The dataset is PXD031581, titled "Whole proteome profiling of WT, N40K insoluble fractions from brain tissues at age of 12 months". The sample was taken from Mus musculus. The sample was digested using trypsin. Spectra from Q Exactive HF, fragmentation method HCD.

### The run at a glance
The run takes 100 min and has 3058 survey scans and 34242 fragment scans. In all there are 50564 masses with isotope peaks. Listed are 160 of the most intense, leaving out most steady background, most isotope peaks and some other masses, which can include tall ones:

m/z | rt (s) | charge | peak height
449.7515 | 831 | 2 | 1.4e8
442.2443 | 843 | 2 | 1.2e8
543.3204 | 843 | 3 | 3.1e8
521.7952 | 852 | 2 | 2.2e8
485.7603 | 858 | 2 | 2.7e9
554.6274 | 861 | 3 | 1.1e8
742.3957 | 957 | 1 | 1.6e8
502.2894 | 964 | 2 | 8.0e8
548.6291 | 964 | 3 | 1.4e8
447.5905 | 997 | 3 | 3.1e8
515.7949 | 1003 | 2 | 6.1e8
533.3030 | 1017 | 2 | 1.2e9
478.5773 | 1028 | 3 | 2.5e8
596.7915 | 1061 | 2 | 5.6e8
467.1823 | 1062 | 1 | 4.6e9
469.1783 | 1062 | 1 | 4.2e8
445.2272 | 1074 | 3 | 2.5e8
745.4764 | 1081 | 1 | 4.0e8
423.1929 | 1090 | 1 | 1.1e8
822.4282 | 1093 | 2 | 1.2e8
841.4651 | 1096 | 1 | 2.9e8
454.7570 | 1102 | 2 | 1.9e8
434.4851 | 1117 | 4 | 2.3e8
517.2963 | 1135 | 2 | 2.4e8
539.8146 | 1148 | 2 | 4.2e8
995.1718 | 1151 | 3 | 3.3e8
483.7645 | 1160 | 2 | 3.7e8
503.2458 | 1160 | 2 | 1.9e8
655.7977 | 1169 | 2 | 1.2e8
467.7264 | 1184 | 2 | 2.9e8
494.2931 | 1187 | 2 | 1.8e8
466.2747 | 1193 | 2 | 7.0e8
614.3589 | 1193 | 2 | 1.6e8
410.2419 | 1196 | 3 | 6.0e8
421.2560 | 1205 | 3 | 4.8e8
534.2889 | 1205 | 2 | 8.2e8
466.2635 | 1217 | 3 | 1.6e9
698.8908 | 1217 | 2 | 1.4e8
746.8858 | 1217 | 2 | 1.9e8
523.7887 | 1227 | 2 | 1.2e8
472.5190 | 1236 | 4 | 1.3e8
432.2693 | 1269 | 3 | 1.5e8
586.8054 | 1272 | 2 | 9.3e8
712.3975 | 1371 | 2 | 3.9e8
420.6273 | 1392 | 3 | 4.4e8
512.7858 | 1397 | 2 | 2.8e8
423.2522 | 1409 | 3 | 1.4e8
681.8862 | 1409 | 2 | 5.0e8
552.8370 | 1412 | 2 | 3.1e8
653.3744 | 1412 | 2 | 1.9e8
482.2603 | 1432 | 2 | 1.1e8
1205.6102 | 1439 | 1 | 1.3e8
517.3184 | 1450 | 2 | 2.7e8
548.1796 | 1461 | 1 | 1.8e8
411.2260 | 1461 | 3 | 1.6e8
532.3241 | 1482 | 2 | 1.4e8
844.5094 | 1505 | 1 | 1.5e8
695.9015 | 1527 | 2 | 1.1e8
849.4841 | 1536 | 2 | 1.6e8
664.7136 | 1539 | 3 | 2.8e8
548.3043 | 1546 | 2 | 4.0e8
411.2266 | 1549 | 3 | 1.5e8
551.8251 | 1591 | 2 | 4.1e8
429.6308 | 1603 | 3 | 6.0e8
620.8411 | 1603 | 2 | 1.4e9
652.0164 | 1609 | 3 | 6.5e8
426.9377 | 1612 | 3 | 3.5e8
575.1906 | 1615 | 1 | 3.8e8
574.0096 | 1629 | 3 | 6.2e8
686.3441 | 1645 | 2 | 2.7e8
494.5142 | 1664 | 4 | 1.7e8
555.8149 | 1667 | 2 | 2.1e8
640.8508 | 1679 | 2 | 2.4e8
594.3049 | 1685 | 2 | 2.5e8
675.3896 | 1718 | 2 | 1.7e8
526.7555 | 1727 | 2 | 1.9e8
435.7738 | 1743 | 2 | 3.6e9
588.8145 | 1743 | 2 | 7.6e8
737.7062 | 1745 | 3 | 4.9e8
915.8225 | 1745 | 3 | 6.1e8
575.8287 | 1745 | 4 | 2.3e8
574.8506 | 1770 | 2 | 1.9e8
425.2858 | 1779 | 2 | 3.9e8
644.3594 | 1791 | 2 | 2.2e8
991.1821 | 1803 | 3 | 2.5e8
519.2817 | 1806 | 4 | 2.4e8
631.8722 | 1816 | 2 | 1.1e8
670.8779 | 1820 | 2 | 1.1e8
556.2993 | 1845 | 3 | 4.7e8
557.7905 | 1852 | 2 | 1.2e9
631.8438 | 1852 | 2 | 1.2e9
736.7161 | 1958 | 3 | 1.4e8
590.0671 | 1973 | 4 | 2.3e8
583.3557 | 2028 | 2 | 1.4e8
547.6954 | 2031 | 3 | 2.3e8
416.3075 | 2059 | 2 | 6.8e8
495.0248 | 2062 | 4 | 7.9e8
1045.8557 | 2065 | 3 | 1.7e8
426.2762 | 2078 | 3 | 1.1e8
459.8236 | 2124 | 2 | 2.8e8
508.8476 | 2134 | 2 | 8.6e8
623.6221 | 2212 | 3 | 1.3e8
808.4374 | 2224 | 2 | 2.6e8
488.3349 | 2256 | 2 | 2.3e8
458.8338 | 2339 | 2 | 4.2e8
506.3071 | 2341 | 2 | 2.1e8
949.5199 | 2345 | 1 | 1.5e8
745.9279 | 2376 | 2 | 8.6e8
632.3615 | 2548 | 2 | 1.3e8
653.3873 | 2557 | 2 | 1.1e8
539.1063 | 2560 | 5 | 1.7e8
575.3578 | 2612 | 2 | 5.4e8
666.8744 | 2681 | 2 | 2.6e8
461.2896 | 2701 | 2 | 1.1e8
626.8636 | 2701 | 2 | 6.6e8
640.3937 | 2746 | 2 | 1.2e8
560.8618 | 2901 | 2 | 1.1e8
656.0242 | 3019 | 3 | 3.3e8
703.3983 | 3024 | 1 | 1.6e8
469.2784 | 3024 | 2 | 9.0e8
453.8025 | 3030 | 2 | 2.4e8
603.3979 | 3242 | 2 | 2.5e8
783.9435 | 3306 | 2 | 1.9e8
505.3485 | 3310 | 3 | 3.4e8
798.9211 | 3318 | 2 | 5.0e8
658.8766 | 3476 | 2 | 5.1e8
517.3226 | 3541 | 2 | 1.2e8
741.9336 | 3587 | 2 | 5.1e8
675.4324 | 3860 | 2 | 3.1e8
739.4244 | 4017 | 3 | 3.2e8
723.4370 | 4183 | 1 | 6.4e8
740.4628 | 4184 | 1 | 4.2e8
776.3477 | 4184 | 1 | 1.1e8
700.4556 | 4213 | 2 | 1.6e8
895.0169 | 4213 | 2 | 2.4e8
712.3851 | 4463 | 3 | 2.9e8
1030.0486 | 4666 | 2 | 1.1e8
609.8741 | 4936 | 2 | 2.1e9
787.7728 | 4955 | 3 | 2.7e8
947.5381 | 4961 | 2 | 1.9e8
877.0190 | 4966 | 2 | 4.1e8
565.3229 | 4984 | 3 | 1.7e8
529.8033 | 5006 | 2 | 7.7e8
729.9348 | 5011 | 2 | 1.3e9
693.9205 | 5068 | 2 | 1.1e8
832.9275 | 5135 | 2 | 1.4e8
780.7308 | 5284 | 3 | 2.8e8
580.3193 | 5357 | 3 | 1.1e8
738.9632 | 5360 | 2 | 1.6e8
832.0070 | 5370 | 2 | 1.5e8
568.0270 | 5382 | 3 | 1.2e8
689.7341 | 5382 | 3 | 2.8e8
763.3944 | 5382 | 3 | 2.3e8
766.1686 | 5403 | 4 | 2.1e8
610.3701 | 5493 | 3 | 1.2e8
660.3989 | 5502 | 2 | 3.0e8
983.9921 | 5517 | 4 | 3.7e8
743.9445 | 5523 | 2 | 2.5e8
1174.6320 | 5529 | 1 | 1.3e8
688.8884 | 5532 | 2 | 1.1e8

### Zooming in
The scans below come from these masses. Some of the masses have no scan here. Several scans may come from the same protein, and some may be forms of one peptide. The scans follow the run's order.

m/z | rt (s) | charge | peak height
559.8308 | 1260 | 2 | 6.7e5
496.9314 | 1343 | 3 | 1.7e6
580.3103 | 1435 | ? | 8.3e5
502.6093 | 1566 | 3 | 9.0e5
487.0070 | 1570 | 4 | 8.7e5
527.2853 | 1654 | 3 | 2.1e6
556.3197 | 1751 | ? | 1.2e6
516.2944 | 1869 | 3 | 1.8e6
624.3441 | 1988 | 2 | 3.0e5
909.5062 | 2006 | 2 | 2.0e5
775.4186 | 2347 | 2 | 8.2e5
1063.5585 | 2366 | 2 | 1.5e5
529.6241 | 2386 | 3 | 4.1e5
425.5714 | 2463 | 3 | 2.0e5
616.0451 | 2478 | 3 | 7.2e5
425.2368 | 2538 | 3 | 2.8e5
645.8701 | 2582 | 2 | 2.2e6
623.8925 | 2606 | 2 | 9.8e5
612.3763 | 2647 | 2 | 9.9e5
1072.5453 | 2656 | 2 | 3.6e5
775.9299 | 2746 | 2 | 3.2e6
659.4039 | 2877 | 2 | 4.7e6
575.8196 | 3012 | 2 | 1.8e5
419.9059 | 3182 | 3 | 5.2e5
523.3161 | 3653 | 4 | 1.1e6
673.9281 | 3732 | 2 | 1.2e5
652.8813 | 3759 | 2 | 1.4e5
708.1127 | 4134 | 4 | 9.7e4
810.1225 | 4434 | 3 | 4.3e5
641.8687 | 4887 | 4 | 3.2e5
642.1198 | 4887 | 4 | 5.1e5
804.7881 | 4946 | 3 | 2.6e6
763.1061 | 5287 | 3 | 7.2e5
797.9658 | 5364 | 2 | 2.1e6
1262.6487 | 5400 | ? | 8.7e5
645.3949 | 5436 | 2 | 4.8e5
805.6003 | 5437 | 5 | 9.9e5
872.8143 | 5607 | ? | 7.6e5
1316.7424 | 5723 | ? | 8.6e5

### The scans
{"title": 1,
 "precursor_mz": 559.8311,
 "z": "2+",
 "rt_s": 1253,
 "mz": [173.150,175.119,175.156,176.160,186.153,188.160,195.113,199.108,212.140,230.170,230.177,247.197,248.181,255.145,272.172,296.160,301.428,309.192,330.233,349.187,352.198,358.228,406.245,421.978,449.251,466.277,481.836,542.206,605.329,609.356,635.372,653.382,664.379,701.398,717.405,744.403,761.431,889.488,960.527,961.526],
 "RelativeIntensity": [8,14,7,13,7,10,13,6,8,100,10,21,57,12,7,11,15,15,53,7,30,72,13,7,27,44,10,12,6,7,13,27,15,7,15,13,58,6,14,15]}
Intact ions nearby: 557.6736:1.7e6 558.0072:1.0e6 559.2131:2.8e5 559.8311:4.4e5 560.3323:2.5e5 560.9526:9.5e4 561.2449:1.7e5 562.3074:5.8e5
Likeliest peptide: (tmt)-QPPTPPPR (almost certain)
From: Rho guanine nucleotide exchange factor 17 (Arhgef17, Q80U35)
Peaks accounted for: {"y1": 175.119, "int PP": 195.113, "int PT": 199.108, "whole tag": 230.170, "y2-NH3": 255.145, "y2": 272.172, "int PPT": 296.160, "a1": 330.233, "y3-NH3": 352.198, "b1": 358.228, "y4-NH3": 449.251, "y4": 466.277, "b4-H2O": 635.372, "b4": 653.382, "y6": 664.379, "y7-NH3": 744.403, "y7": 761.431}

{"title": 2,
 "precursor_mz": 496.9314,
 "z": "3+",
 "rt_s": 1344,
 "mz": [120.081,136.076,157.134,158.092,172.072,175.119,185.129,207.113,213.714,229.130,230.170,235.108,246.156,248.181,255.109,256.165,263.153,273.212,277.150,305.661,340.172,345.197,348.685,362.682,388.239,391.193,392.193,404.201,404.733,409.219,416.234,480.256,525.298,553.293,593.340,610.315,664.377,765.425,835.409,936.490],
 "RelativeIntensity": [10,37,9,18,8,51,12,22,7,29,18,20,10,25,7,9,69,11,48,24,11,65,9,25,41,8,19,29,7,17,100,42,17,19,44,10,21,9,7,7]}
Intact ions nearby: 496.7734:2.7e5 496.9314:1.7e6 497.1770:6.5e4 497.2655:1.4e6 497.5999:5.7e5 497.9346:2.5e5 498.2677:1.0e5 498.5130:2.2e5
Likeliest peptide: (tmt)-DAHGNTALAYAR (almost certain)
From: Arf-GAP with GTPase, ANK repeat and PH domain-containing protein 1 (Agap1, Q8BXK8)
Peaks accounted for: {"imm(Y)": 136.076, "int AL-CO": 157.134, "y1-NH3": 158.092, "int GN": 172.072, "y1": 175.119, "int AL": 185.129, "int AY-CO": 207.113, "y2-NH3": 229.130, "whole tag": 230.170, "int AY": 235.108, "y2": 246.156, "int ALA": 256.165, "b3^2+": 277.150, "b4^2+": 305.661, "b1": 345.197, "b5^2+": 362.682, "a2": 388.239, "y3-NH3": 392.193, "b6-H2O^2+": 404.201, "y3": 409.219, "b2": 416.234, "y4": 480.256, "a3": 525.298, "b3": 553.293, "y5": 593.340, "b4": 610.315, "y6": 664.377, "y7": 765.425, "y9": 936.490}

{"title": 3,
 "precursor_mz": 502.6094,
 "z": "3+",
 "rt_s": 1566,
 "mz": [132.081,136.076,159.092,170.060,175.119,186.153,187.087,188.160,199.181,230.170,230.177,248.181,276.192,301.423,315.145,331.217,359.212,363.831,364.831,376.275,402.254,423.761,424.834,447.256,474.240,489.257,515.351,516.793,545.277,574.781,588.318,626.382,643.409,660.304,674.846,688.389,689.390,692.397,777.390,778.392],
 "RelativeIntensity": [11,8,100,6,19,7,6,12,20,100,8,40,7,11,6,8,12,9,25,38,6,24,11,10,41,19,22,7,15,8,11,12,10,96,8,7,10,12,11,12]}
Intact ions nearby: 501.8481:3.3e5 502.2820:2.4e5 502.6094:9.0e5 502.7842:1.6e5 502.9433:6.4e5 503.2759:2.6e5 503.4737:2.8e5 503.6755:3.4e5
Likeliest peptide: (tmt)-EDADWQRK(tmt) (highly likely)
From: Junction-mediating and -regulatory protein (Jmy, Q9QXM1)
Peaks accounted for: {"imm(W)": 159.092, "whole tag": 230.170, "int WQ": 315.145, "a1": 331.217, "b1": 359.212, "y1": 376.275, "y4^2+": 423.761, "b2": 474.240, "y2-NH3": 515.351, "y6^2+": 516.793, "b3": 545.277, "y3-NH3": 643.409, "b4": 660.304}

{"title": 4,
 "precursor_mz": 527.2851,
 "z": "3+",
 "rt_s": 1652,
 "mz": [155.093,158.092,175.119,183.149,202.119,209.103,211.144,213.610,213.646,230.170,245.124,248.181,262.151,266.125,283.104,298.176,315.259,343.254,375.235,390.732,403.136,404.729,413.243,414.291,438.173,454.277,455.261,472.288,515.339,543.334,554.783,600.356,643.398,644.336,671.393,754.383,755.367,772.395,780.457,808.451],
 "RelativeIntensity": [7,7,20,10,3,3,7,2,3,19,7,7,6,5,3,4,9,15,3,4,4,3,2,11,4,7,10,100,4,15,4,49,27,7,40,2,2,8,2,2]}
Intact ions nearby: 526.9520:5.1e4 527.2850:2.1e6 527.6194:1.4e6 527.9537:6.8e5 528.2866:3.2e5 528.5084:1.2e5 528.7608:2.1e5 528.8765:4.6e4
Likeliest peptide: (tmt)-IAEGAHQGDPLSR (almost certain)
From: N-acetyl-D-glucosamine kinase (Nagk, Q9QZ08)
Peaks accounted for: {"y1-NH3": 158.092, "y1": 175.119, "int PL-CO": 183.149, "int AH": 209.103, "int PL": 211.144, "whole tag": 230.170, "y2-NH3": 245.124, "y2": 262.151, "int HQ": 266.125, "int PLS": 298.176, "a1": 315.259, "b1": 343.254, "y3": 375.235, "b6^2+": 404.729, "b2": 414.291, "int HQGD": 438.173, "y4-H2O": 454.277, "y4-NH3": 455.261, "y4": 472.288, "a3": 515.339, "b3": 543.334, "b9^2+": 554.783, "b4": 600.356, "a5": 643.398, "y6": 644.336, "b5": 671.393, "y7-H2O": 754.383, "y7-NH3": 755.367, "y7": 772.395, "a6": 780.457, "b6": 808.451}

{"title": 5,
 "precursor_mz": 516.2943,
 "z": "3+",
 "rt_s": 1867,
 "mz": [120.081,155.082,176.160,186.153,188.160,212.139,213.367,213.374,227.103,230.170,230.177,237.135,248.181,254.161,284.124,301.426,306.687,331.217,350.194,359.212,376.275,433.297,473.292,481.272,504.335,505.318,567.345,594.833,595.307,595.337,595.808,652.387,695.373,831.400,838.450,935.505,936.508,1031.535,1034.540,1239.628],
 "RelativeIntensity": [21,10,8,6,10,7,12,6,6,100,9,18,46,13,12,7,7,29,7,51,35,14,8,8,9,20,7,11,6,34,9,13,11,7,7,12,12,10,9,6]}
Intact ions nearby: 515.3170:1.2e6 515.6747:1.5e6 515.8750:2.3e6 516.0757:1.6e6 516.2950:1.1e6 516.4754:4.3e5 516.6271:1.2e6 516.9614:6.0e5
Likeliest peptide: (tmt)-EPRPGEFEK(tmt) (almost certain)
From: Metabotropic glutamate receptor 8 (Grm8, P47743)
Peaks accounted for: {"imm(F)": 120.081, "whole tag": 230.170, "int PGE": 284.124, "b3^2+": 306.687, "a1": 331.217, "b1": 359.212, "y1": 376.275, "y2": 505.318, "y8^2+": 594.833, "b3-NH3": 595.337, "y3": 652.387, "y5": 838.450, "y6": 935.505, "y6 13C": 936.508}

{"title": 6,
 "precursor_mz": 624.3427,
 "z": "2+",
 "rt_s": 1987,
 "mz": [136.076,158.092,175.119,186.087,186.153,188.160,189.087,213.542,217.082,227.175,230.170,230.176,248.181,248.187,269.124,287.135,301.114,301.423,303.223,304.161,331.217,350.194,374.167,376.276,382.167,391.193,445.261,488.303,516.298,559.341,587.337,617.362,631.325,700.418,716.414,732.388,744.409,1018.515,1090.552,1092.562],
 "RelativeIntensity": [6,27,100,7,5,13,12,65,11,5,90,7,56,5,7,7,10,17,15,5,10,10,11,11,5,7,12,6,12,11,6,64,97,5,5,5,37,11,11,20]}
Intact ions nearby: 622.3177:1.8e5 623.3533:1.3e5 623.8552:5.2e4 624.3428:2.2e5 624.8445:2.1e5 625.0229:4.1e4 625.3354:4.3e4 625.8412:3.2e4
Likeliest peptide: (tmt)-TNADLLSER (almost certain)
From: Cingulin-like protein 1 (Cgnl1, Q6AW69)
Peaks accounted for: {"y1-NH3": 158.092, "y1": 175.119, "int NA": 186.087, "int SE-CO": 189.087, "int SE": 217.082, "int LL": 227.175, "whole tag": 230.170, "y2-NH3": 287.135, "int NAD": 301.114, "a1": 303.223, "y2": 304.161, "b1": 331.217, "y3-NH3": 374.167, "y3": 391.193, "b2": 445.261, "a3": 488.303, "b3": 516.298, "y5": 617.362, "b4": 631.325, "a5": 716.414, "y6": 732.388, "b5": 744.409}

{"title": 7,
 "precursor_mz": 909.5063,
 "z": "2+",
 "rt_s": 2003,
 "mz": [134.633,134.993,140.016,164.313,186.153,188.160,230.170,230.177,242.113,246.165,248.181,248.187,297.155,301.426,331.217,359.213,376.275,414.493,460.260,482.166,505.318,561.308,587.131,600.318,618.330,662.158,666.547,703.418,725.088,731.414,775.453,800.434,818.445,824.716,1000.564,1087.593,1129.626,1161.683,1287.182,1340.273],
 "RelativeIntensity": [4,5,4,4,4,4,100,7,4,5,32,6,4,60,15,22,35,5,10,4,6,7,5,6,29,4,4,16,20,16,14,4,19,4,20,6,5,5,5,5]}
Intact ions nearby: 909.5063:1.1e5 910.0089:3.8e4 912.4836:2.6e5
Likeliest peptide: (tmt)-ETTGLSPQAAQEK(tmt) (almost certain)
From: Zinc finger protein with KRAB and SCAN domains 1 (Zkscan1, Q8BGS3)
Peaks accounted for: {"whole tag": 230.170, "int PQA": 297.155, "a1": 331.217, "b1": 359.213, "y1": 376.275, "b2": 460.260, "y2": 505.318, "b3": 561.308, "b4-H2O": 600.318, "b4": 618.330, "a5": 703.418, "b5": 731.414, "y5": 775.453, "b6-H2O": 800.434, "b6": 818.445, "y7": 1000.564, "y8": 1087.593}

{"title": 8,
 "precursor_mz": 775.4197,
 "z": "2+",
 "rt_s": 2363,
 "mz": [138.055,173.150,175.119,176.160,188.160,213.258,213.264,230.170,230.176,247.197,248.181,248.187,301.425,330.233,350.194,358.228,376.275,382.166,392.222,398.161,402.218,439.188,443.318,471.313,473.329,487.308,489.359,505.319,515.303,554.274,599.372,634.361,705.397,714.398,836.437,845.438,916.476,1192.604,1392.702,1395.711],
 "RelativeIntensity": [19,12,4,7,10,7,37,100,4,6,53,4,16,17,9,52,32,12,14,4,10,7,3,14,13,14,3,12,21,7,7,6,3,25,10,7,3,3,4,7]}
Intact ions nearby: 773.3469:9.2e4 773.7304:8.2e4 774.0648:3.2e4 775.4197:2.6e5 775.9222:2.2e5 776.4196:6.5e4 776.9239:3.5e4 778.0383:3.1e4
Likeliest peptide: (tmt)-QIQDMAEEK(tmt) (almost certain)
From: ELKS/Rab6-interacting/CAST family member 1 (Erc1, Q99MI1)
Peaks accounted for: {"whole tag": 230.170, "a1": 330.233, "b1": 358.228, "y1": 376.275, "a2": 443.318, "b2": 471.313, "y2-H2O": 487.308, "y2": 505.319, "b3": 599.372, "y3": 634.361, "y4": 705.397, "b4": 714.398, "y5": 836.437, "b5": 845.438, "b6": 916.476, "y8": 1192.604}

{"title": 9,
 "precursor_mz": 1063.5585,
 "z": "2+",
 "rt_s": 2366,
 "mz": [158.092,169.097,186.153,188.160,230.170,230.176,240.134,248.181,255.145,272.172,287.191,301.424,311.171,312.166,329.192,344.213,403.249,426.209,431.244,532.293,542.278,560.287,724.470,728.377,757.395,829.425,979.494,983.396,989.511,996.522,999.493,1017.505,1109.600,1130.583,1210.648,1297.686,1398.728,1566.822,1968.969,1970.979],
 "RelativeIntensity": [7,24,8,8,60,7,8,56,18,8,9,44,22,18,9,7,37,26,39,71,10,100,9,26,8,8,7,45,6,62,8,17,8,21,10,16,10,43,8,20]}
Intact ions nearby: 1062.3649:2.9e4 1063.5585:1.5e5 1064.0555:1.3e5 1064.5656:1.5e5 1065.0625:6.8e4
Likeliest peptide: (tmt)-GGSEPATSTLPAAAAATNGPR (almost certain)
From: Ras-related protein Rab-26 (Rab26, Q504M8)
Peaks accounted for: {"y1-NH3": 158.092, "int PA": 169.097, "whole tag": 230.170, "int PAA": 240.134, "y2-NH3": 255.145, "y2": 272.172, "b1": 287.191, "int PAAA": 311.171, "y3-NH3": 312.166, "y3": 329.192, "b2": 344.213, "a3": 403.249, "y4-NH3": 426.209, "b3": 431.244, "a4": 532.293, "b4-H2O": 542.278, "b4": 560.287, "b6": 728.377, "y8": 757.395, "b7": 829.425, "y11-NH3": 979.494, "a9": 989.511, "y11": 996.522, "b9-H2O": 999.493, "b9": 1017.505, "y12": 1109.600, "b10": 1130.583, "y13": 1210.648, "y14": 1297.686, "y15": 1398.728, "y17": 1566.822}

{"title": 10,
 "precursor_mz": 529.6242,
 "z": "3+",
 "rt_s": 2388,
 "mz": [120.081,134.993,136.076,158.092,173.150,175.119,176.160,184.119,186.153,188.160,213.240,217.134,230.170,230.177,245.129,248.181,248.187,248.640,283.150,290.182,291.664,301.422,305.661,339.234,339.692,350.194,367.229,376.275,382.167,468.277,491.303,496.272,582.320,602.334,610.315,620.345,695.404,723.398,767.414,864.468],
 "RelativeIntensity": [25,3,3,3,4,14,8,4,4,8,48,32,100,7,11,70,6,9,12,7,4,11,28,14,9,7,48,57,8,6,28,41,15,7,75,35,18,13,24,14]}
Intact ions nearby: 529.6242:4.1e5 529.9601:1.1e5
Likeliest peptide: (tmt)-HENIPFEDK(tmt) (almost certain)
From: N-acetylneuraminate (7)9-O-acetyltransferase (Casd1, Q7TN73)
Peaks accounted for: {"imm(F)": 120.081, "b1^2+": 184.119, "int PF-CO": 217.134, "whole tag": 230.170, "int PF": 245.129, "b2^2+": 248.640, "b3^2+": 305.661, "a1": 339.234, "b1": 367.229, "y1": 376.275, "a2": 468.277, "y2": 491.303, "b2": 496.272, "a3": 582.320, "y3-H2O": 602.334, "b3": 610.315, "y3": 620.345, "a4": 695.404, "b4": 723.398, "y4": 767.414, "y5": 864.468}

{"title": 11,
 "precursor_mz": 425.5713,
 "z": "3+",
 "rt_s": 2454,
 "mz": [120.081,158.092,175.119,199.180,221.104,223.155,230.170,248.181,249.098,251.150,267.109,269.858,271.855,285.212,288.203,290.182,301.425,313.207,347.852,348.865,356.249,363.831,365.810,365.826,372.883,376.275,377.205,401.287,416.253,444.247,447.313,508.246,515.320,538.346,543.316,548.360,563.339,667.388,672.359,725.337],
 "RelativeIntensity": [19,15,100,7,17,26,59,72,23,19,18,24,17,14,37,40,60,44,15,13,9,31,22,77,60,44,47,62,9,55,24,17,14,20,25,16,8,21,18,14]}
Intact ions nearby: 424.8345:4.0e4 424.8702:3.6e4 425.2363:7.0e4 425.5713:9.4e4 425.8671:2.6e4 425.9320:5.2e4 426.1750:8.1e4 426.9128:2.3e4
Likeliest peptide: (tmt)-M(ox)MVEHLLR picked at isotope +1 (highly likely)
From: E3 ubiquitin-protein transferase MAEA (Maea, Q4VC33)
Peaks accounted for: {"y1-NH3": 158.092, "y1": 175.119, "whole tag": 230.170, "y2": 288.203, "b1": 377.205, "y3": 401.287, "b2-CH4SO": 444.247, "b2": 508.246, "y4": 538.346, "b3-CH4SO": 543.316, "y5": 667.388, "b4-CH4SO": 672.359}

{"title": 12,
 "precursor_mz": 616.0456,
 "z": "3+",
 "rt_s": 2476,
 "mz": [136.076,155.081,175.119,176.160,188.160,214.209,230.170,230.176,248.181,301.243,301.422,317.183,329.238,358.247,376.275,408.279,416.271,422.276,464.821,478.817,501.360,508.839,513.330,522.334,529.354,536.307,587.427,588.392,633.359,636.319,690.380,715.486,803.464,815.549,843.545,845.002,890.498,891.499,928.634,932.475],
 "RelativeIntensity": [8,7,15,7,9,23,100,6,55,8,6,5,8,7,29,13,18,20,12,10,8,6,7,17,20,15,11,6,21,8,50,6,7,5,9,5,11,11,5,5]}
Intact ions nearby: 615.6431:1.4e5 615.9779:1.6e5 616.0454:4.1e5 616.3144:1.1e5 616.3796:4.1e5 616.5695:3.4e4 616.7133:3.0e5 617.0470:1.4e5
Likeliest peptide: (tmt)-K(tmt)QQLSIGPC(cam)K(tmt) (almost certain)
From: Arf-GAP with GTPase, ANK repeat and PH domain-containing protein 1 (Agap1, Q8BXK8)
Peaks accounted for: {"whole tag": 230.170, "y3^2+": 317.183, "b2^2+": 358.247, "y1": 376.275, "b3^2+": 422.276, "b4^2+": 478.817, "b5-H2O^2+": 513.330, "b5^2+": 522.334, "y2": 536.307, "b1": 587.427, "y3": 633.359, "y4": 690.380, "b2": 715.486, "y5": 803.464, "a3": 815.549, "b3": 843.545, "y6": 890.498, "y6 13C": 891.499}

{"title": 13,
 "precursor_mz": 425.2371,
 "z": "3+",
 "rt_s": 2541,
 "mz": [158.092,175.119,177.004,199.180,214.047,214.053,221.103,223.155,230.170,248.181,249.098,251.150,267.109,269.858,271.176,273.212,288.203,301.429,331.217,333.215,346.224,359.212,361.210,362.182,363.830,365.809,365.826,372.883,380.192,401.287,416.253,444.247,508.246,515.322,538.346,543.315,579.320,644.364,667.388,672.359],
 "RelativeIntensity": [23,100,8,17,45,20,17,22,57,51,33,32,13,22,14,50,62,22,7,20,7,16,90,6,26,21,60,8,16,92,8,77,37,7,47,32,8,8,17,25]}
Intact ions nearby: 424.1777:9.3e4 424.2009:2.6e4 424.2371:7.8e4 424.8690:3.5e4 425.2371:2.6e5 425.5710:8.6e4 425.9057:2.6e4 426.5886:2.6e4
Likeliest peptide: (tmt)-MM(ox)VEHLLR (almost certain)
From: E3 ubiquitin-protein transferase MAEA (Maea, Q4VC33)
Peaks accounted for: {"y1-NH3": 158.092, "y1": 175.119, "int HL-CO": 223.155, "whole tag": 230.170, "int EH-H2O": 249.098, "int HL": 251.150, "int EH": 267.109, "y2-NH3": 271.176, "y2": 288.203, "a1": 333.215, "b1": 361.210, "int EHL-H2O": 362.182, "int EHL": 380.192, "y3": 401.287, "b2-CH4SO": 444.247, "b2": 508.246, "y4": 538.346, "b3-CH4SO": 543.315, "a3": 579.320, "y5": 667.388, "b4-CH4SO": 672.359}

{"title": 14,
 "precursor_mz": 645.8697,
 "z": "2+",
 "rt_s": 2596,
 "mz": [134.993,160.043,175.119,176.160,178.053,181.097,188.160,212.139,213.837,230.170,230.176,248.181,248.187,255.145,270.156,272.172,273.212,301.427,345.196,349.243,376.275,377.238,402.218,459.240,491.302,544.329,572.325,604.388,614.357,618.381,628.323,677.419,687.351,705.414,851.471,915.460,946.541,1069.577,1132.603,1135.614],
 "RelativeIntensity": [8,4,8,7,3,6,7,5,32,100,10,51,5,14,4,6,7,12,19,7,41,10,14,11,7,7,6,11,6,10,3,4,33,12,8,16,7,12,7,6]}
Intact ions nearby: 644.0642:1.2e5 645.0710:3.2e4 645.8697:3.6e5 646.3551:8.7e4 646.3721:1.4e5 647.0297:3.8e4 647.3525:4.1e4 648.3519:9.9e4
Likeliest peptide: (tmt)-DGGLDLDK(tmt) (almost certain)
From: Rho guanine nucleotide exchange factor 17 (Arhgef17, Q80U35)
Peaks accounted for: {"whole tag": 230.170, "b1": 345.196, "y1": 376.275, "b2": 402.218, "b3": 459.240, "y2": 491.302, "a4": 544.329, "b4": 572.325, "y3": 604.388, "b5": 687.351, "b7": 915.460, "y7": 946.541}

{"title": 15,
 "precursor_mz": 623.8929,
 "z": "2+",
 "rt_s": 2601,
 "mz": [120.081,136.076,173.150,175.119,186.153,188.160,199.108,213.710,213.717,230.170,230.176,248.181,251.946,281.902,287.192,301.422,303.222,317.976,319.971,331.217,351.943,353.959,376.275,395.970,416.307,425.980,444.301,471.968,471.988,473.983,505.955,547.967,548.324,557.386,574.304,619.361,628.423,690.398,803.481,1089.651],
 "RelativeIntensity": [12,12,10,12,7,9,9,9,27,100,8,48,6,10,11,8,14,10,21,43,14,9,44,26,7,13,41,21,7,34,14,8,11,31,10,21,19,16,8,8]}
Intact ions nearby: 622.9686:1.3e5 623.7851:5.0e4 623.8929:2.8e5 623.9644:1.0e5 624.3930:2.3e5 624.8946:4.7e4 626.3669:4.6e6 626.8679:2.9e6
Likeliest peptide: (tmt)-TLLAAGDK(tmt) (almost certain)
From: Parvalbumin alpha (Pvalb, P32848)
Peaks accounted for: {"whole tag": 230.170, "a1": 303.222, "b1": 331.217, "y1": 376.275, "a2": 416.307, "b2": 444.301, "y3": 548.324, "b3": 557.386, "y4": 619.361, "b4": 628.423, "y5": 690.398, "y6": 803.481}

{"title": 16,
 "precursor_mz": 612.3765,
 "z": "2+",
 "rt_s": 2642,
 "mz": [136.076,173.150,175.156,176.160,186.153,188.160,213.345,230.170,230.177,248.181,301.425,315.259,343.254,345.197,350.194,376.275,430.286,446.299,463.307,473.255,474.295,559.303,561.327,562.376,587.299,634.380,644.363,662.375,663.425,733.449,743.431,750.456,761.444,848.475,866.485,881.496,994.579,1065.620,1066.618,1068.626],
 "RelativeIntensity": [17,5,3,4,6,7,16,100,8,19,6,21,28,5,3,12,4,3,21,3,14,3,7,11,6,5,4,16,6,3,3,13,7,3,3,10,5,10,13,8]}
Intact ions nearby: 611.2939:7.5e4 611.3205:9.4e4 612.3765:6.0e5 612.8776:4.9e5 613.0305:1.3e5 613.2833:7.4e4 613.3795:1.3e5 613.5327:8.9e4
Likeliest peptide: (tmt)-LMSTVSK(tmt) (almost certain)
From: RRP15-like protein (Rrp15, Q9CYX7)
Peaks accounted for: {"whole tag": 230.170, "a1": 315.259, "b1": 343.254, "y1": 376.275, "a2": 446.299, "y2": 463.307, "b2": 474.295, "b3": 561.327, "y3": 562.376, "a4": 634.380, "b4-H2O": 644.363, "b4": 662.375, "y4": 663.425, "a5": 733.449, "b5-H2O": 743.431, "y5": 750.456, "b5": 761.444, "b6": 848.475, "y6": 881.496}

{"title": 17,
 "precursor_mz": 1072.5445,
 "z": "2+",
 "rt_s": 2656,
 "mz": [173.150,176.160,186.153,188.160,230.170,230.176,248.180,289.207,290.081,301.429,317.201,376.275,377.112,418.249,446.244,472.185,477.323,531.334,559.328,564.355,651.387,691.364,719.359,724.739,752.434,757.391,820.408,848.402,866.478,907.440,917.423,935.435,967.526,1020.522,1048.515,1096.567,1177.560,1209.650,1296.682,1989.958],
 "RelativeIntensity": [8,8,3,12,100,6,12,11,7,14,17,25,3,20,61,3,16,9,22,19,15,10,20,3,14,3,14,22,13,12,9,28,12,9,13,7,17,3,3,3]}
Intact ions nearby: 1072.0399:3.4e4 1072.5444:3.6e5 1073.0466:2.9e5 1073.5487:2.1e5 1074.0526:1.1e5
Likeliest peptide: (tmt)-SELC(cam)ESLETNTSSTK(tmt) (almost certain)
From: Metabotropic glutamate receptor 8 (Grm8, P47743)
Peaks accounted for: {"whole tag": 230.170, "a1": 289.207, "int C(cam)E": 290.081, "b1": 317.201, "y1": 376.275, "int C(cam)ES": 377.112, "a2": 418.249, "b2": 446.244, "y2": 477.323, "a3": 531.334, "b3": 559.328, "y3": 564.355, "y4": 651.387, "a4": 691.364, "b4": 719.359, "y5": 752.434, "a5": 820.408, "b5": 848.402, "y6": 866.478, "a6": 907.440, "b6-H2O": 917.423, "b6": 935.435, "y7": 967.526, "a7": 1020.522, "b7": 1048.515, "y8": 1096.567, "b8": 1177.560, "y9": 1209.650, "y10": 1296.682}

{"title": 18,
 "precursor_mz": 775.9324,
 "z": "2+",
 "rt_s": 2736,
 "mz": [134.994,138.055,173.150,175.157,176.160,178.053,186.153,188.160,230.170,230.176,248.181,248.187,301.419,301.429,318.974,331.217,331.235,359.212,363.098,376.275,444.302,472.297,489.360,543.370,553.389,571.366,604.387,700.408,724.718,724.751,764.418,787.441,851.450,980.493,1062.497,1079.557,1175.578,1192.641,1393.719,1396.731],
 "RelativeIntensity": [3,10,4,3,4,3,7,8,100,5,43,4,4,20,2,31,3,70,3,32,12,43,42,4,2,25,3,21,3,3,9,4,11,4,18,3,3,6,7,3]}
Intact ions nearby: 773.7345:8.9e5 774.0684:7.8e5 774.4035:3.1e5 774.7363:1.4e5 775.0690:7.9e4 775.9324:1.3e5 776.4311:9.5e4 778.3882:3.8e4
Likeliest peptide: (tmt)-EIVESC(cam)DLK(tmt) (almost certain)
From: Protein transport protein Sec31A (Sec31a, Q3UPL0)
Peaks accounted for: {"whole tag": 230.170, "a1": 331.217, "b1": 359.212, "int SC(cam)D": 363.098, "y1": 376.275, "a2": 444.302, "b2": 472.297, "y2": 489.360, "a3": 543.370, "b3": 571.366, "y3": 604.387, "b4": 700.408, "y4": 764.418, "b5": 787.441, "y5": 851.450, "y6": 980.493, "b7": 1062.497, "y7": 1079.557, "b8": 1175.578, "y8": 1192.641}

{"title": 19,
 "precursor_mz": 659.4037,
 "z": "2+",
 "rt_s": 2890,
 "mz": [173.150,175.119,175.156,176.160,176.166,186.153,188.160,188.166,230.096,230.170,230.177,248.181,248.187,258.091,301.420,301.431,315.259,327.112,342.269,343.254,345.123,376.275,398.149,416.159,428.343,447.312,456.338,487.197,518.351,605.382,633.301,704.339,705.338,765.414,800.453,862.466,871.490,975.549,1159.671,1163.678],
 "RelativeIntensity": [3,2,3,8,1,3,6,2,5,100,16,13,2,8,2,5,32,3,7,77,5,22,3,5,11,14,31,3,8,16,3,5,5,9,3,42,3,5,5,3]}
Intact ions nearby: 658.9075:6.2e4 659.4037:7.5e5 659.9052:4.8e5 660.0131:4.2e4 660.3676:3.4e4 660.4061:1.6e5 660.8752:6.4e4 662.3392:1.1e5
Likeliest peptide: (tmt)-LLPC(cam)SAAK(tmt) (almost certain)
From: Kv channel-interacting protein 4 (Kcnip4, Q6PHZ8)
Peaks accounted for: {"int PC(cam)-CO": 230.096, "whole tag": 230.170, "int PC(cam)": 258.091, "a1": 315.259, "int PC(cam)S-H2O": 327.112, "b1": 343.254, "int PC(cam)S": 345.123, "y1": 376.275, "int PC(cam)SA": 416.159, "a2": 428.343, "y2": 447.312, "b2": 456.338, "int PC(cam)SAA": 487.197, "y3": 518.351, "y4": 605.382, "y5": 765.414, "b5": 800.453, "y6": 862.466, "b6": 871.490, "y7": 975.549}

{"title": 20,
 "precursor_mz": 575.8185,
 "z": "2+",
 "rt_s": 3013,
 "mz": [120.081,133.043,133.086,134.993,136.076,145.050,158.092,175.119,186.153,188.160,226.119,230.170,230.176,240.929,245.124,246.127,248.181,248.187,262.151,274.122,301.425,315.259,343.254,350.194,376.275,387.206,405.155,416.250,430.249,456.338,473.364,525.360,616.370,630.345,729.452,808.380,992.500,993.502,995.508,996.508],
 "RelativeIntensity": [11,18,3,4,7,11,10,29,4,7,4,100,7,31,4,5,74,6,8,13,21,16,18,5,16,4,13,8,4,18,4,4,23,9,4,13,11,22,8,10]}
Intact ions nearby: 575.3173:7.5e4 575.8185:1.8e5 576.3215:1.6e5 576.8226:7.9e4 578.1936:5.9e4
Likeliest peptide: (tmt)-ILC(cam)LC(cam)SR (almost certain)
From: Trimethylguanosine synthase (Tgs1, Q923W1) (or a close relative)
Peaks accounted for: {"imm(C(cam))": 133.043, "y1-NH3": 158.092, "y1": 175.119, "whole tag": 230.170, "y2-NH3": 245.124, "y2": 262.151, "a1": 315.259, "b1": 343.254, "int LC(cam)L": 387.206, "y3-NH3": 405.155, "b2": 456.338, "b3": 616.370, "b4": 729.452, "y6": 808.380}

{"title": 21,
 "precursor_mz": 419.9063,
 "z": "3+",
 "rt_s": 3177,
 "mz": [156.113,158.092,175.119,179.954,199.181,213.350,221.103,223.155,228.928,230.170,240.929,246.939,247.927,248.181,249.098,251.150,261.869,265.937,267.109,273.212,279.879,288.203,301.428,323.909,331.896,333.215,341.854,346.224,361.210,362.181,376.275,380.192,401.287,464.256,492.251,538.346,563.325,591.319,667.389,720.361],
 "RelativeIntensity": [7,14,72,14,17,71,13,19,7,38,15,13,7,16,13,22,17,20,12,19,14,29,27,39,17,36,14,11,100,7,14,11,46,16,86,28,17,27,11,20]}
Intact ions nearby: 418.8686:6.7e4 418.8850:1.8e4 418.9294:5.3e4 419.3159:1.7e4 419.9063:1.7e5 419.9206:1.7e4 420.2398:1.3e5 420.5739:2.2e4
Compared with scan 13, the neutral mass is about 15.99 Da lighter. Shared peaks include that scan's b1, y1, y2, y3, y4 and y5. Moved by the same mass: that scan's b2 to 492.251.
Likeliest peptide: (tmt)-MMVEHLLR (almost certain)
From: E3 ubiquitin-protein transferase MAEA (Maea, Q4VC33)
Peaks accounted for: {"y1-NH3": 158.092, "y1": 175.119, "int HL-CO": 223.155, "whole tag": 230.170, "int EH-H2O": 249.098, "int HL": 251.150, "int EH": 267.109, "y2": 288.203, "a1": 333.215, "b1": 361.210, "int EHL-H2O": 362.181, "int EHL": 380.192, "y3": 401.287, "a2": 464.256, "b2": 492.251, "y4": 538.346, "a3": 563.325, "b3": 591.319, "y5": 667.389, "b4": 720.361}

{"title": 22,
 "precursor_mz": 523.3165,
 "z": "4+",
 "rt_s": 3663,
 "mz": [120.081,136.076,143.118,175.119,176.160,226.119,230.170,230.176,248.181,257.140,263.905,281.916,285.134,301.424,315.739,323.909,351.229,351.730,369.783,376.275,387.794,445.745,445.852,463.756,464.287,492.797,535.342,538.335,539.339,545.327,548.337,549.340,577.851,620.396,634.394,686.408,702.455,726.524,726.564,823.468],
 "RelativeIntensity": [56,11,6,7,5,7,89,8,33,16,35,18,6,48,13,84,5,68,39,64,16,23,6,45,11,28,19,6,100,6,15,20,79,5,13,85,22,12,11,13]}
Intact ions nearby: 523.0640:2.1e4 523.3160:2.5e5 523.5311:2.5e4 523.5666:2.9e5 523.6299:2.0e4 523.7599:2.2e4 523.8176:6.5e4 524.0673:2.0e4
Likeliest peptide: (tmt)-K(tmt)DPQGLGLHFYK(tmt) (almost certain)
From: Nuclear pore complex protein Nup155 (Nup155, Q99P88)
Peaks accounted for: {"imm(F)": 120.081, "imm(Y)": 136.076, "int PQ": 226.119, "whole tag": 230.170, "int HF-CO": 257.140, "int HF": 285.134, "b2^2+": 351.730, "y1": 376.275, "b4^2+": 464.287, "b5^2+": 492.797, "y2": 539.339, "b6^2+": 549.340, "b7^2+": 577.851, "b8^2+": 634.394, "y3": 686.408, "b2": 702.455, "y4": 823.468}

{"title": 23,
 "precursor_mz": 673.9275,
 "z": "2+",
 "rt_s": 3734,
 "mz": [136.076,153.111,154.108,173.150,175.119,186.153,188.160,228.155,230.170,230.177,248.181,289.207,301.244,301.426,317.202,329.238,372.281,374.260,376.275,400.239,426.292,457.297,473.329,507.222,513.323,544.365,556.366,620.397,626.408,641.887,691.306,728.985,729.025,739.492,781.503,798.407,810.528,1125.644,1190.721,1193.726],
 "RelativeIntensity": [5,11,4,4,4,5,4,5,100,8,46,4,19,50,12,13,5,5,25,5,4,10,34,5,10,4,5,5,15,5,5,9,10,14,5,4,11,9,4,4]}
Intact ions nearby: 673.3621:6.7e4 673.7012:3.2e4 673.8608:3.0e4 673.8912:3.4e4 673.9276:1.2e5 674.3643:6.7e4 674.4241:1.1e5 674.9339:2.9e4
Likeliest peptide: (tmt)-SM(ox)LLLAPK(tmt) (about even)
From: N-terminal kinase-like protein (Scyl1, Q9EQC5), if the peptide is right
Peaks accounted for: {"whole tag": 230.170, "a1": 289.207, "b1": 317.202, "y1": 376.275, "b2-CH4SO": 400.239, "y2": 473.329, "b3-CH4SO": 513.323, "y3": 544.365, "b4-CH4SO": 626.408, "b5-CH4SO": 739.492, "b6-CH4SO": 810.528}

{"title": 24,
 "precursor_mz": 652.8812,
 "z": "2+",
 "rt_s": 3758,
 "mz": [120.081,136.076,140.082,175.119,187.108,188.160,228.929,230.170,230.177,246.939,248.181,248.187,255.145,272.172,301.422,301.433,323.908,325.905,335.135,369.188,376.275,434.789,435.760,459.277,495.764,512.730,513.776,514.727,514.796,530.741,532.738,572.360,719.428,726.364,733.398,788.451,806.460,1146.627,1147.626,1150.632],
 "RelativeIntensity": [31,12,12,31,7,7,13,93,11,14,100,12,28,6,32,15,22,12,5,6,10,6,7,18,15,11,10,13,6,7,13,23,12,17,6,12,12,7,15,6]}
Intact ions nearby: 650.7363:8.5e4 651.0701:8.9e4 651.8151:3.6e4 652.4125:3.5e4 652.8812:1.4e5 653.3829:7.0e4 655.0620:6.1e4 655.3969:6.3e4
Likeliest peptide: (tmt)-TQLFSLNPR (almost certain)
From: Protocadherin gamma subfamily A, 7 (Pcdhga7, Q6DD96)
Peaks accounted for: {"imm(F)": 120.081, "y1": 175.119, "whole tag": 230.170, "y2-NH3": 255.145, "y2": 272.172, "y3-NH3": 369.188, "b2": 459.277, "b3": 572.360, "b4": 719.428, "y6": 733.398, "b5-H2O": 788.451, "b5": 806.460}

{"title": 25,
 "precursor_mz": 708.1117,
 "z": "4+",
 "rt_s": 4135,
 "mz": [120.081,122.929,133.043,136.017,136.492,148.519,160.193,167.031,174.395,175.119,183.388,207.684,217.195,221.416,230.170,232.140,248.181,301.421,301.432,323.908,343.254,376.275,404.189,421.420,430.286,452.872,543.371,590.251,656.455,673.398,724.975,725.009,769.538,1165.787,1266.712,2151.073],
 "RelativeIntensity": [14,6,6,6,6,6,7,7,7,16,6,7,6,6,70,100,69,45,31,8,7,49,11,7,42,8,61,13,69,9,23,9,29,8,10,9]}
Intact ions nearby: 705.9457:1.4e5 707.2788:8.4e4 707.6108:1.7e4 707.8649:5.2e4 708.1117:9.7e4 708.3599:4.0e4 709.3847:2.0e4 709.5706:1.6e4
Likeliest peptide: (tmt)-TVILLLAHGSRDEVNETC(cam)GEGDGR picked at isotope +2 (highly likely); else (tmt)-TVILLLAHGSRDEVN(deam)ETC(cam)GEGDGR picked at isotope +1 (less likely)
From: Arf-GAP with GTPase, ANK repeat and PH domain-containing protein 1 (Agap1, Q8BXK8)
Fragments explained for the first candidate: {"imm(C(cam))": 133.043, "y1": 175.119, "whole tag": 230.170, "y2": 232.140, "y4": 404.189, "b2": 430.286, "b3": 543.371, "y6": 590.251, "b4": 656.455, "b5": 769.538}

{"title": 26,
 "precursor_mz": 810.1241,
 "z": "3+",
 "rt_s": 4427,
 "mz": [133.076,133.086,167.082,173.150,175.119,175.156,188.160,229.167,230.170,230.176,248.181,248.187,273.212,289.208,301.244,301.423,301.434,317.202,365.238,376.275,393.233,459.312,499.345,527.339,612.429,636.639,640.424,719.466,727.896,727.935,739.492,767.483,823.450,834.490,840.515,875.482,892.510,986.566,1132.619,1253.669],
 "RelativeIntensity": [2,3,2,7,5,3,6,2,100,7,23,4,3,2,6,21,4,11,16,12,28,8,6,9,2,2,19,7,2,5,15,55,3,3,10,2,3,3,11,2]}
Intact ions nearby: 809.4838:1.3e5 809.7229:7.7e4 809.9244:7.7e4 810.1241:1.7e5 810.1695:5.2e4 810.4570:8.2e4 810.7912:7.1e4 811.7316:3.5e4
Likeliest peptide: (tmt)-YPSLGQK(tmt)PGGSDFLM(ox)K(tmt) (highly likely)
From: Alpha-endosulfine (Ensa, P60840)
Peaks accounted for: {"whole tag": 230.170, "a1": 365.238, "y1": 376.275, "b1": 393.233, "y2-CH4SO": 459.312, "y4-CH4SO": 719.466, "b12^2+": 823.450, "y5-CH4SO": 834.490, "b6": 875.482, "y9-CH4SO": 1132.619}

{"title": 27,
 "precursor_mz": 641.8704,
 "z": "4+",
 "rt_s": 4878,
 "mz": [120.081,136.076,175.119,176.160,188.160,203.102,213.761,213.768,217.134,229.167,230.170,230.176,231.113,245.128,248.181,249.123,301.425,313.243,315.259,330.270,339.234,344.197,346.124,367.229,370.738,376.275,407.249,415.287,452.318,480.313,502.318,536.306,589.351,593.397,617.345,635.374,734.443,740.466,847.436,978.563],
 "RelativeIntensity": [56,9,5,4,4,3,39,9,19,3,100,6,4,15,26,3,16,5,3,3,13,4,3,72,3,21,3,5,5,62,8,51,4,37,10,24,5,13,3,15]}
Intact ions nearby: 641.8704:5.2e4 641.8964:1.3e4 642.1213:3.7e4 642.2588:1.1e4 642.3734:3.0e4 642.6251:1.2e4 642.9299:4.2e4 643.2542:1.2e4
Likeliest peptide: (tmt)-HILFTEDSGK(tmt)PFVVC(cam)K(tmt) (almost certain)
From: Trimethylguanosine synthase (Tgs1, Q923W1)
Peaks accounted for: {"imm(F)": 120.081, "int PF-CO": 217.134, "whole tag": 230.170, "int FT-H2O": 231.113, "int PF": 245.128, "int FT": 249.123, "a1": 339.234, "int PFV": 344.197, "int TED": 346.124, "b1": 367.229, "b4^2+": 370.738, "y1": 376.275, "int GK(tmt)": 415.287, "a2": 452.318, "b2": 480.313, "int SGK(tmt)": 502.318, "y2": 536.306, "b3": 593.397, "int DSGK(tmt)": 617.345, "y3": 635.374, "y4": 734.443, "b4": 740.466, "y6": 978.563}

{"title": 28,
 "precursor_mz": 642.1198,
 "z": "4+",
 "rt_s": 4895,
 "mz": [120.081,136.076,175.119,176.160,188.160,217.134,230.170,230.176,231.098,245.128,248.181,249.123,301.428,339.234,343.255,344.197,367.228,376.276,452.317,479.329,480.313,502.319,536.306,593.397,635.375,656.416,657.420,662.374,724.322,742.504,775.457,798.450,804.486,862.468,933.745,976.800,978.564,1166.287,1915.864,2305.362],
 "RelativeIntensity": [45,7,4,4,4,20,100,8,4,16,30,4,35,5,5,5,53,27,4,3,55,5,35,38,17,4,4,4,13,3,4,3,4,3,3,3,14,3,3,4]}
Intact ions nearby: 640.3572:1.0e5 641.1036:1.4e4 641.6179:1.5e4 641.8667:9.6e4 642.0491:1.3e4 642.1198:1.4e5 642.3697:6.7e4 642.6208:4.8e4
Likeliest peptide: (tmt)-HILFTEDSGK(tmt)PFVVC(cam)K(tmt) picked at isotope +1 (almost certain)
From: Trimethylguanosine synthase (Tgs1, Q923W1)
Peaks accounted for: {"imm(F)": 120.081, "int PF-CO": 217.134, "whole tag": 230.170, "int TE": 231.098, "int PF": 245.128, "int FT": 249.123, "a1": 339.234, "int PFV": 344.197, "b1": 367.228, "y1": 376.276, "a2": 452.317, "b2": 480.313, "int SGK(tmt)": 502.319, "y2": 536.306, "b3": 593.397, "y3": 635.375, "y11^2+": 862.468, "y6": 978.564}

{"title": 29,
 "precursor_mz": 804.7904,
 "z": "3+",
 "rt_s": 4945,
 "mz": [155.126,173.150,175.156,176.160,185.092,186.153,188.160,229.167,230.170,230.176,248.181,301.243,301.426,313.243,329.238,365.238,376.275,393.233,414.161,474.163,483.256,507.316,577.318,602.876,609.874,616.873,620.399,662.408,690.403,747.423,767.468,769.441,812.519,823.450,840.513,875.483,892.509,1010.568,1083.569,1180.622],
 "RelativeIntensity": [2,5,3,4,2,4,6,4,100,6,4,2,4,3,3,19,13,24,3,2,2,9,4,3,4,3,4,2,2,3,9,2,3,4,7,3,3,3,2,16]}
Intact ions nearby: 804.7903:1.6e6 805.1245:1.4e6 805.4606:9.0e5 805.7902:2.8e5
Against scan 26, this peptide measures about 16.00 Da lighter. Recurring here: scan 26's b1, b6, b12^2+ and y1.
Likeliest peptide: (tmt)-YPSLGQK(tmt)PGGSDFLMK(tmt) (almost certain)
From: Alpha-endosulfine (Ensa, P60840)
Peaks accounted for: {"whole tag": 230.170, "a1": 365.238, "y1": 376.275, "b1": 393.233, "int PGGSD": 414.161, "int PSLGQ": 483.256, "y2": 507.316, "b3": 577.318, "b7^2+": 616.873, "y3": 620.399, "a4": 662.408, "b4": 690.403, "b5": 747.423, "y4": 767.468, "y10^2+": 769.441, "b12^2+": 823.450, "int PSLGQK(tmt)": 840.513, "b6": 875.483, "y15^2+": 1010.568, "y8": 1083.569, "y9": 1180.622}

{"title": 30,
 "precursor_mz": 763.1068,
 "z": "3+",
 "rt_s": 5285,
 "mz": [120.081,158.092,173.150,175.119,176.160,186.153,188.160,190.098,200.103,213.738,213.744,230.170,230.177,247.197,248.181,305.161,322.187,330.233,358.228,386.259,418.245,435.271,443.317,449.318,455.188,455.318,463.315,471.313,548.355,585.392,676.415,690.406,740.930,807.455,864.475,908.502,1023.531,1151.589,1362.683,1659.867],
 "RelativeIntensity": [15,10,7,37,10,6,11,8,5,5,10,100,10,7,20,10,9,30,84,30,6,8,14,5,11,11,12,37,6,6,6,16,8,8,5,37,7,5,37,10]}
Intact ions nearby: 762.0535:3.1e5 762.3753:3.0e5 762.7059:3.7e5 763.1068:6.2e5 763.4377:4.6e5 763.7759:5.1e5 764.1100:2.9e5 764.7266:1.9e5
Likeliest peptide: (tmt)-QLPK(tmt)PNQDTMQILFR (almost certain)
From: Rho GTPase-activating protein 12 (Arhgap12, Q8C0D4)
Peaks accounted for: {"imm(F)": 120.081, "y1-NH3": 158.092, "y1": 175.119, "whole tag": 230.170, "y2-NH3": 305.161, "y2": 322.187, "a1": 330.233, "b1": 358.228, "y3-NH3": 418.245, "y3": 435.271, "a2": 443.317, "int PNQD": 455.188, "int PK(tmt)": 455.318, "b4^2+": 463.315, "b2": 471.313, "y4": 548.355, "y5": 676.415, "b8^2+": 690.406, "b9^2+": 740.930, "y6": 807.455, "y7": 908.502, "y8": 1023.531, "y9": 1151.589, "y11": 1362.683}

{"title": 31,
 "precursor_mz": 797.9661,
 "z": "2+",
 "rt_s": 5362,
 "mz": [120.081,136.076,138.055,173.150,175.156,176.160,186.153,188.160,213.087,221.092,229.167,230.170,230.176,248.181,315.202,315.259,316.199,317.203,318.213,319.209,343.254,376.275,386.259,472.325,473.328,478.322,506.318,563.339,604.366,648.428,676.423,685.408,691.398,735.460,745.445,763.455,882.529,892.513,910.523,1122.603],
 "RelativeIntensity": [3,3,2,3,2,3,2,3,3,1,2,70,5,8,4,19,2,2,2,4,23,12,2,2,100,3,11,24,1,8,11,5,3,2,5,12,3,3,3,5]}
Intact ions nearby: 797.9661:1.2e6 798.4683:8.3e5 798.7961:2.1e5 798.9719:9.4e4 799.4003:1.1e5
Likeliest peptide: (tmt)-IYGISFPDPK(tmt) (almost certain)
From: Threonine--tRNA ligase 1, cytoplasmic (Tars1, Q9D0R2)
Peaks accounted for: {"imm(F)": 120.081, "imm(Y)": 136.076, "int PD": 213.087, "int YG": 221.092, "whole tag": 230.170, "a1": 315.259, "b1": 343.254, "y1": 376.275, "y2": 473.328, "a2": 478.322, "b2": 506.318, "b3": 563.339, "a4": 648.428, "b4": 676.423, "y4": 685.408, "a5": 735.460, "b5-H2O": 745.445, "b5": 763.455, "a6": 882.529, "b6-H2O": 892.513, "b6": 910.523, "b8": 1122.603}

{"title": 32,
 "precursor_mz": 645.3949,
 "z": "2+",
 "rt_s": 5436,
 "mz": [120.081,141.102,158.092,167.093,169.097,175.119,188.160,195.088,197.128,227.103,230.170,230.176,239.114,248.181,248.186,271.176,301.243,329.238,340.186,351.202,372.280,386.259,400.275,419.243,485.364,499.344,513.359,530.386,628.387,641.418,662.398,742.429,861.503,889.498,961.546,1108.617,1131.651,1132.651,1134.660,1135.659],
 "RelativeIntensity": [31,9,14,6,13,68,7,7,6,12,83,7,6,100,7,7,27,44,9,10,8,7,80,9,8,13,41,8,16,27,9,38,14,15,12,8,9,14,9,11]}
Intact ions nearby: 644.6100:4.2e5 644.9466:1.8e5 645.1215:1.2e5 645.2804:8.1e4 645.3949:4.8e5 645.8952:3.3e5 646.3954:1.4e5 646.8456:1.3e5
Likeliest peptide: (tmt)-VGLENFLLR (almost certain)
From: Sorting nexin-4 (Snx4, Q91YJ2)
Peaks accounted for: {"imm(F)": 120.081, "y1-NH3": 158.092, "y1": 175.119, "whole tag": 230.170, "y2-NH3": 271.176, "a1": 301.243, "b1": 329.238, "b2": 386.259, "b3": 499.344, "b4": 628.387, "y5": 662.398, "b5": 742.429, "a6": 861.503, "b6": 889.498, "y8": 961.546}

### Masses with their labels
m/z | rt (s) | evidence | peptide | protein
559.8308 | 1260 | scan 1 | (tmt)-QPPTPPPR | Arhgef17
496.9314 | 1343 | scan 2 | (tmt)-DAHGNTALAYAR | Agap1
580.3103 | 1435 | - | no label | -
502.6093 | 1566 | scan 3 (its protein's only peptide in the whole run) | (tmt)-EDADWQRK(tmt) | Jmy (rests on one peptide)
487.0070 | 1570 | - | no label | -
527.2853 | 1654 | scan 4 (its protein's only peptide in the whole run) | (tmt)-IAEGAHQGDPLSR | Nagk (rests on one peptide)
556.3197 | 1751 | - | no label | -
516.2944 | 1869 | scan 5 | (tmt)-EPRPGEFEK(tmt) | Grm8
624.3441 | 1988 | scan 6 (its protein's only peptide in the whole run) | (tmt)-TNADLLSER | Cgnl1 (rests on one peptide)
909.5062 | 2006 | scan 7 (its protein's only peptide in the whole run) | (tmt)-ETTGLSPQAAQEK(tmt) | Zkscan1 (rests on one peptide)
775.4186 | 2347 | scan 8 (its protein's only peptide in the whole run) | (tmt)-QIQDMAEEK(tmt) | Erc1 (rests on one peptide)
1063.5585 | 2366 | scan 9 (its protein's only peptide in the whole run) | (tmt)-GGSEPATSTLPAAAAATNGPR | Rab26 (rests on one peptide)
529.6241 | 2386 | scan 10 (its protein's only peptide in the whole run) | (tmt)-HENIPFEDK(tmt) | Casd1 (rests on one peptide)
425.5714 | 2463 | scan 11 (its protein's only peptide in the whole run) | (tmt)-M(ox)MVEHLLR picked at isotope +1 | Maea (rests on one peptide)
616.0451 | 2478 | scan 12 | (tmt)-K(tmt)QQLSIGPC(cam)K(tmt) | Agap1
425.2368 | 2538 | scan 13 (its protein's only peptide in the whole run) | (tmt)-MM(ox)VEHLLR | Maea (rests on one peptide)
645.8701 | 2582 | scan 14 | (tmt)-DGGLDLDK(tmt) | Arhgef17
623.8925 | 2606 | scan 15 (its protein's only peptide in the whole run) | (tmt)-TLLAAGDK(tmt) | Pvalb (rests on one peptide)
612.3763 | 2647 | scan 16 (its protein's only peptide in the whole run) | (tmt)-LMSTVSK(tmt) | Rrp15 (rests on one peptide)
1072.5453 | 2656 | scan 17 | (tmt)-SELC(cam)ESLETNTSSTK(tmt) | Grm8
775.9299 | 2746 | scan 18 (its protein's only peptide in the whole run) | (tmt)-EIVESC(cam)DLK(tmt) | Sec31a (rests on one peptide)
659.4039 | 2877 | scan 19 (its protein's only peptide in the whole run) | (tmt)-LLPC(cam)SAAK(tmt) | Kcnip4 (rests on one peptide)
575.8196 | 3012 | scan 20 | (tmt)-ILC(cam)LC(cam)SR | Tgs1 (or a close relative)
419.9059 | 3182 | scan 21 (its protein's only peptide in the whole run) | (tmt)-MMVEHLLR | Maea (rests on one peptide)
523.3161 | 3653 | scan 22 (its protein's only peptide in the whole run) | (tmt)-K(tmt)DPQGLGLHFYK(tmt) | Nup155 (rests on one peptide)
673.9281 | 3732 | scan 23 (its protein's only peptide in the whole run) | (tmt)-SM(ox)LLLAPK(tmt) (only a guess) | Scyl1, if the peptide is right (rests on one peptide)
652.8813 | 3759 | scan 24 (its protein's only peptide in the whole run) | (tmt)-TQLFSLNPR | Pcdhga7 (rests on one peptide)
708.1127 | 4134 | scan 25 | (tmt)-TVILLLAHGSRDEVNETC(cam)GEGDGR picked at isotope +2 | Agap1
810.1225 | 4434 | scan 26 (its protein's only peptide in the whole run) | (tmt)-YPSLGQK(tmt)PGGSDFLM(ox)K(tmt) | Ensa (rests on one peptide)
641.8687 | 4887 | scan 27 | (tmt)-HILFTEDSGK(tmt)PFVVC(cam)K(tmt) | Tgs1
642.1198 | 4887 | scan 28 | (tmt)-HILFTEDSGK(tmt)PFVVC(cam)K(tmt) picked at isotope +1 | Tgs1
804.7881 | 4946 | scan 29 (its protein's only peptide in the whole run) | (tmt)-YPSLGQK(tmt)PGGSDFLMK(tmt) | Ensa (rests on one peptide)
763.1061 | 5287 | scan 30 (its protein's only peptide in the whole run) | (tmt)-QLPK(tmt)PNQDTMQILFR | Arhgap12 (rests on one peptide)
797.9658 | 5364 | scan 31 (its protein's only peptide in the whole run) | (tmt)-IYGISFPDPK(tmt) | Tars1 (rests on one peptide)
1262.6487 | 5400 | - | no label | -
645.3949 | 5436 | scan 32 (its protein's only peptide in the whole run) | (tmt)-VGLENFLLR | Snx4 (rests on one peptide)
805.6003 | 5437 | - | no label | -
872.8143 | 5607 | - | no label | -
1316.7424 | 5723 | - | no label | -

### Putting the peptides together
- Scans 1 and 14: 2 peptides of Rho guanine nucleotide exchange factor 17 (Arhgef17, Q80U35). These scans cover residues 167-174 and 443-450 of its 2057 residues.
- Scans 2, 12 and 25: 3 peptides of Arf-GAP with GTPase, ANK repeat and PH domain-containing protein 1 (Agap1, Q8BXK8). These scans cover residues 235-244, 747-770 and 799-810 of its 857 residues.
- Scans 5 and 17: 2 peptides of Metabotropic glutamate receptor 8 (Grm8, P47743). These scans cover residues 256-264 and 883-897 of its 908 residues.
- Scans 20, 27 and 28: 2 peptides of Trimethylguanosine synthase (Tgs1, Q923W1). These scans cover residues 25-31 and 487-502 of its 853 residues. 1 of the peptides could also come from a close relative.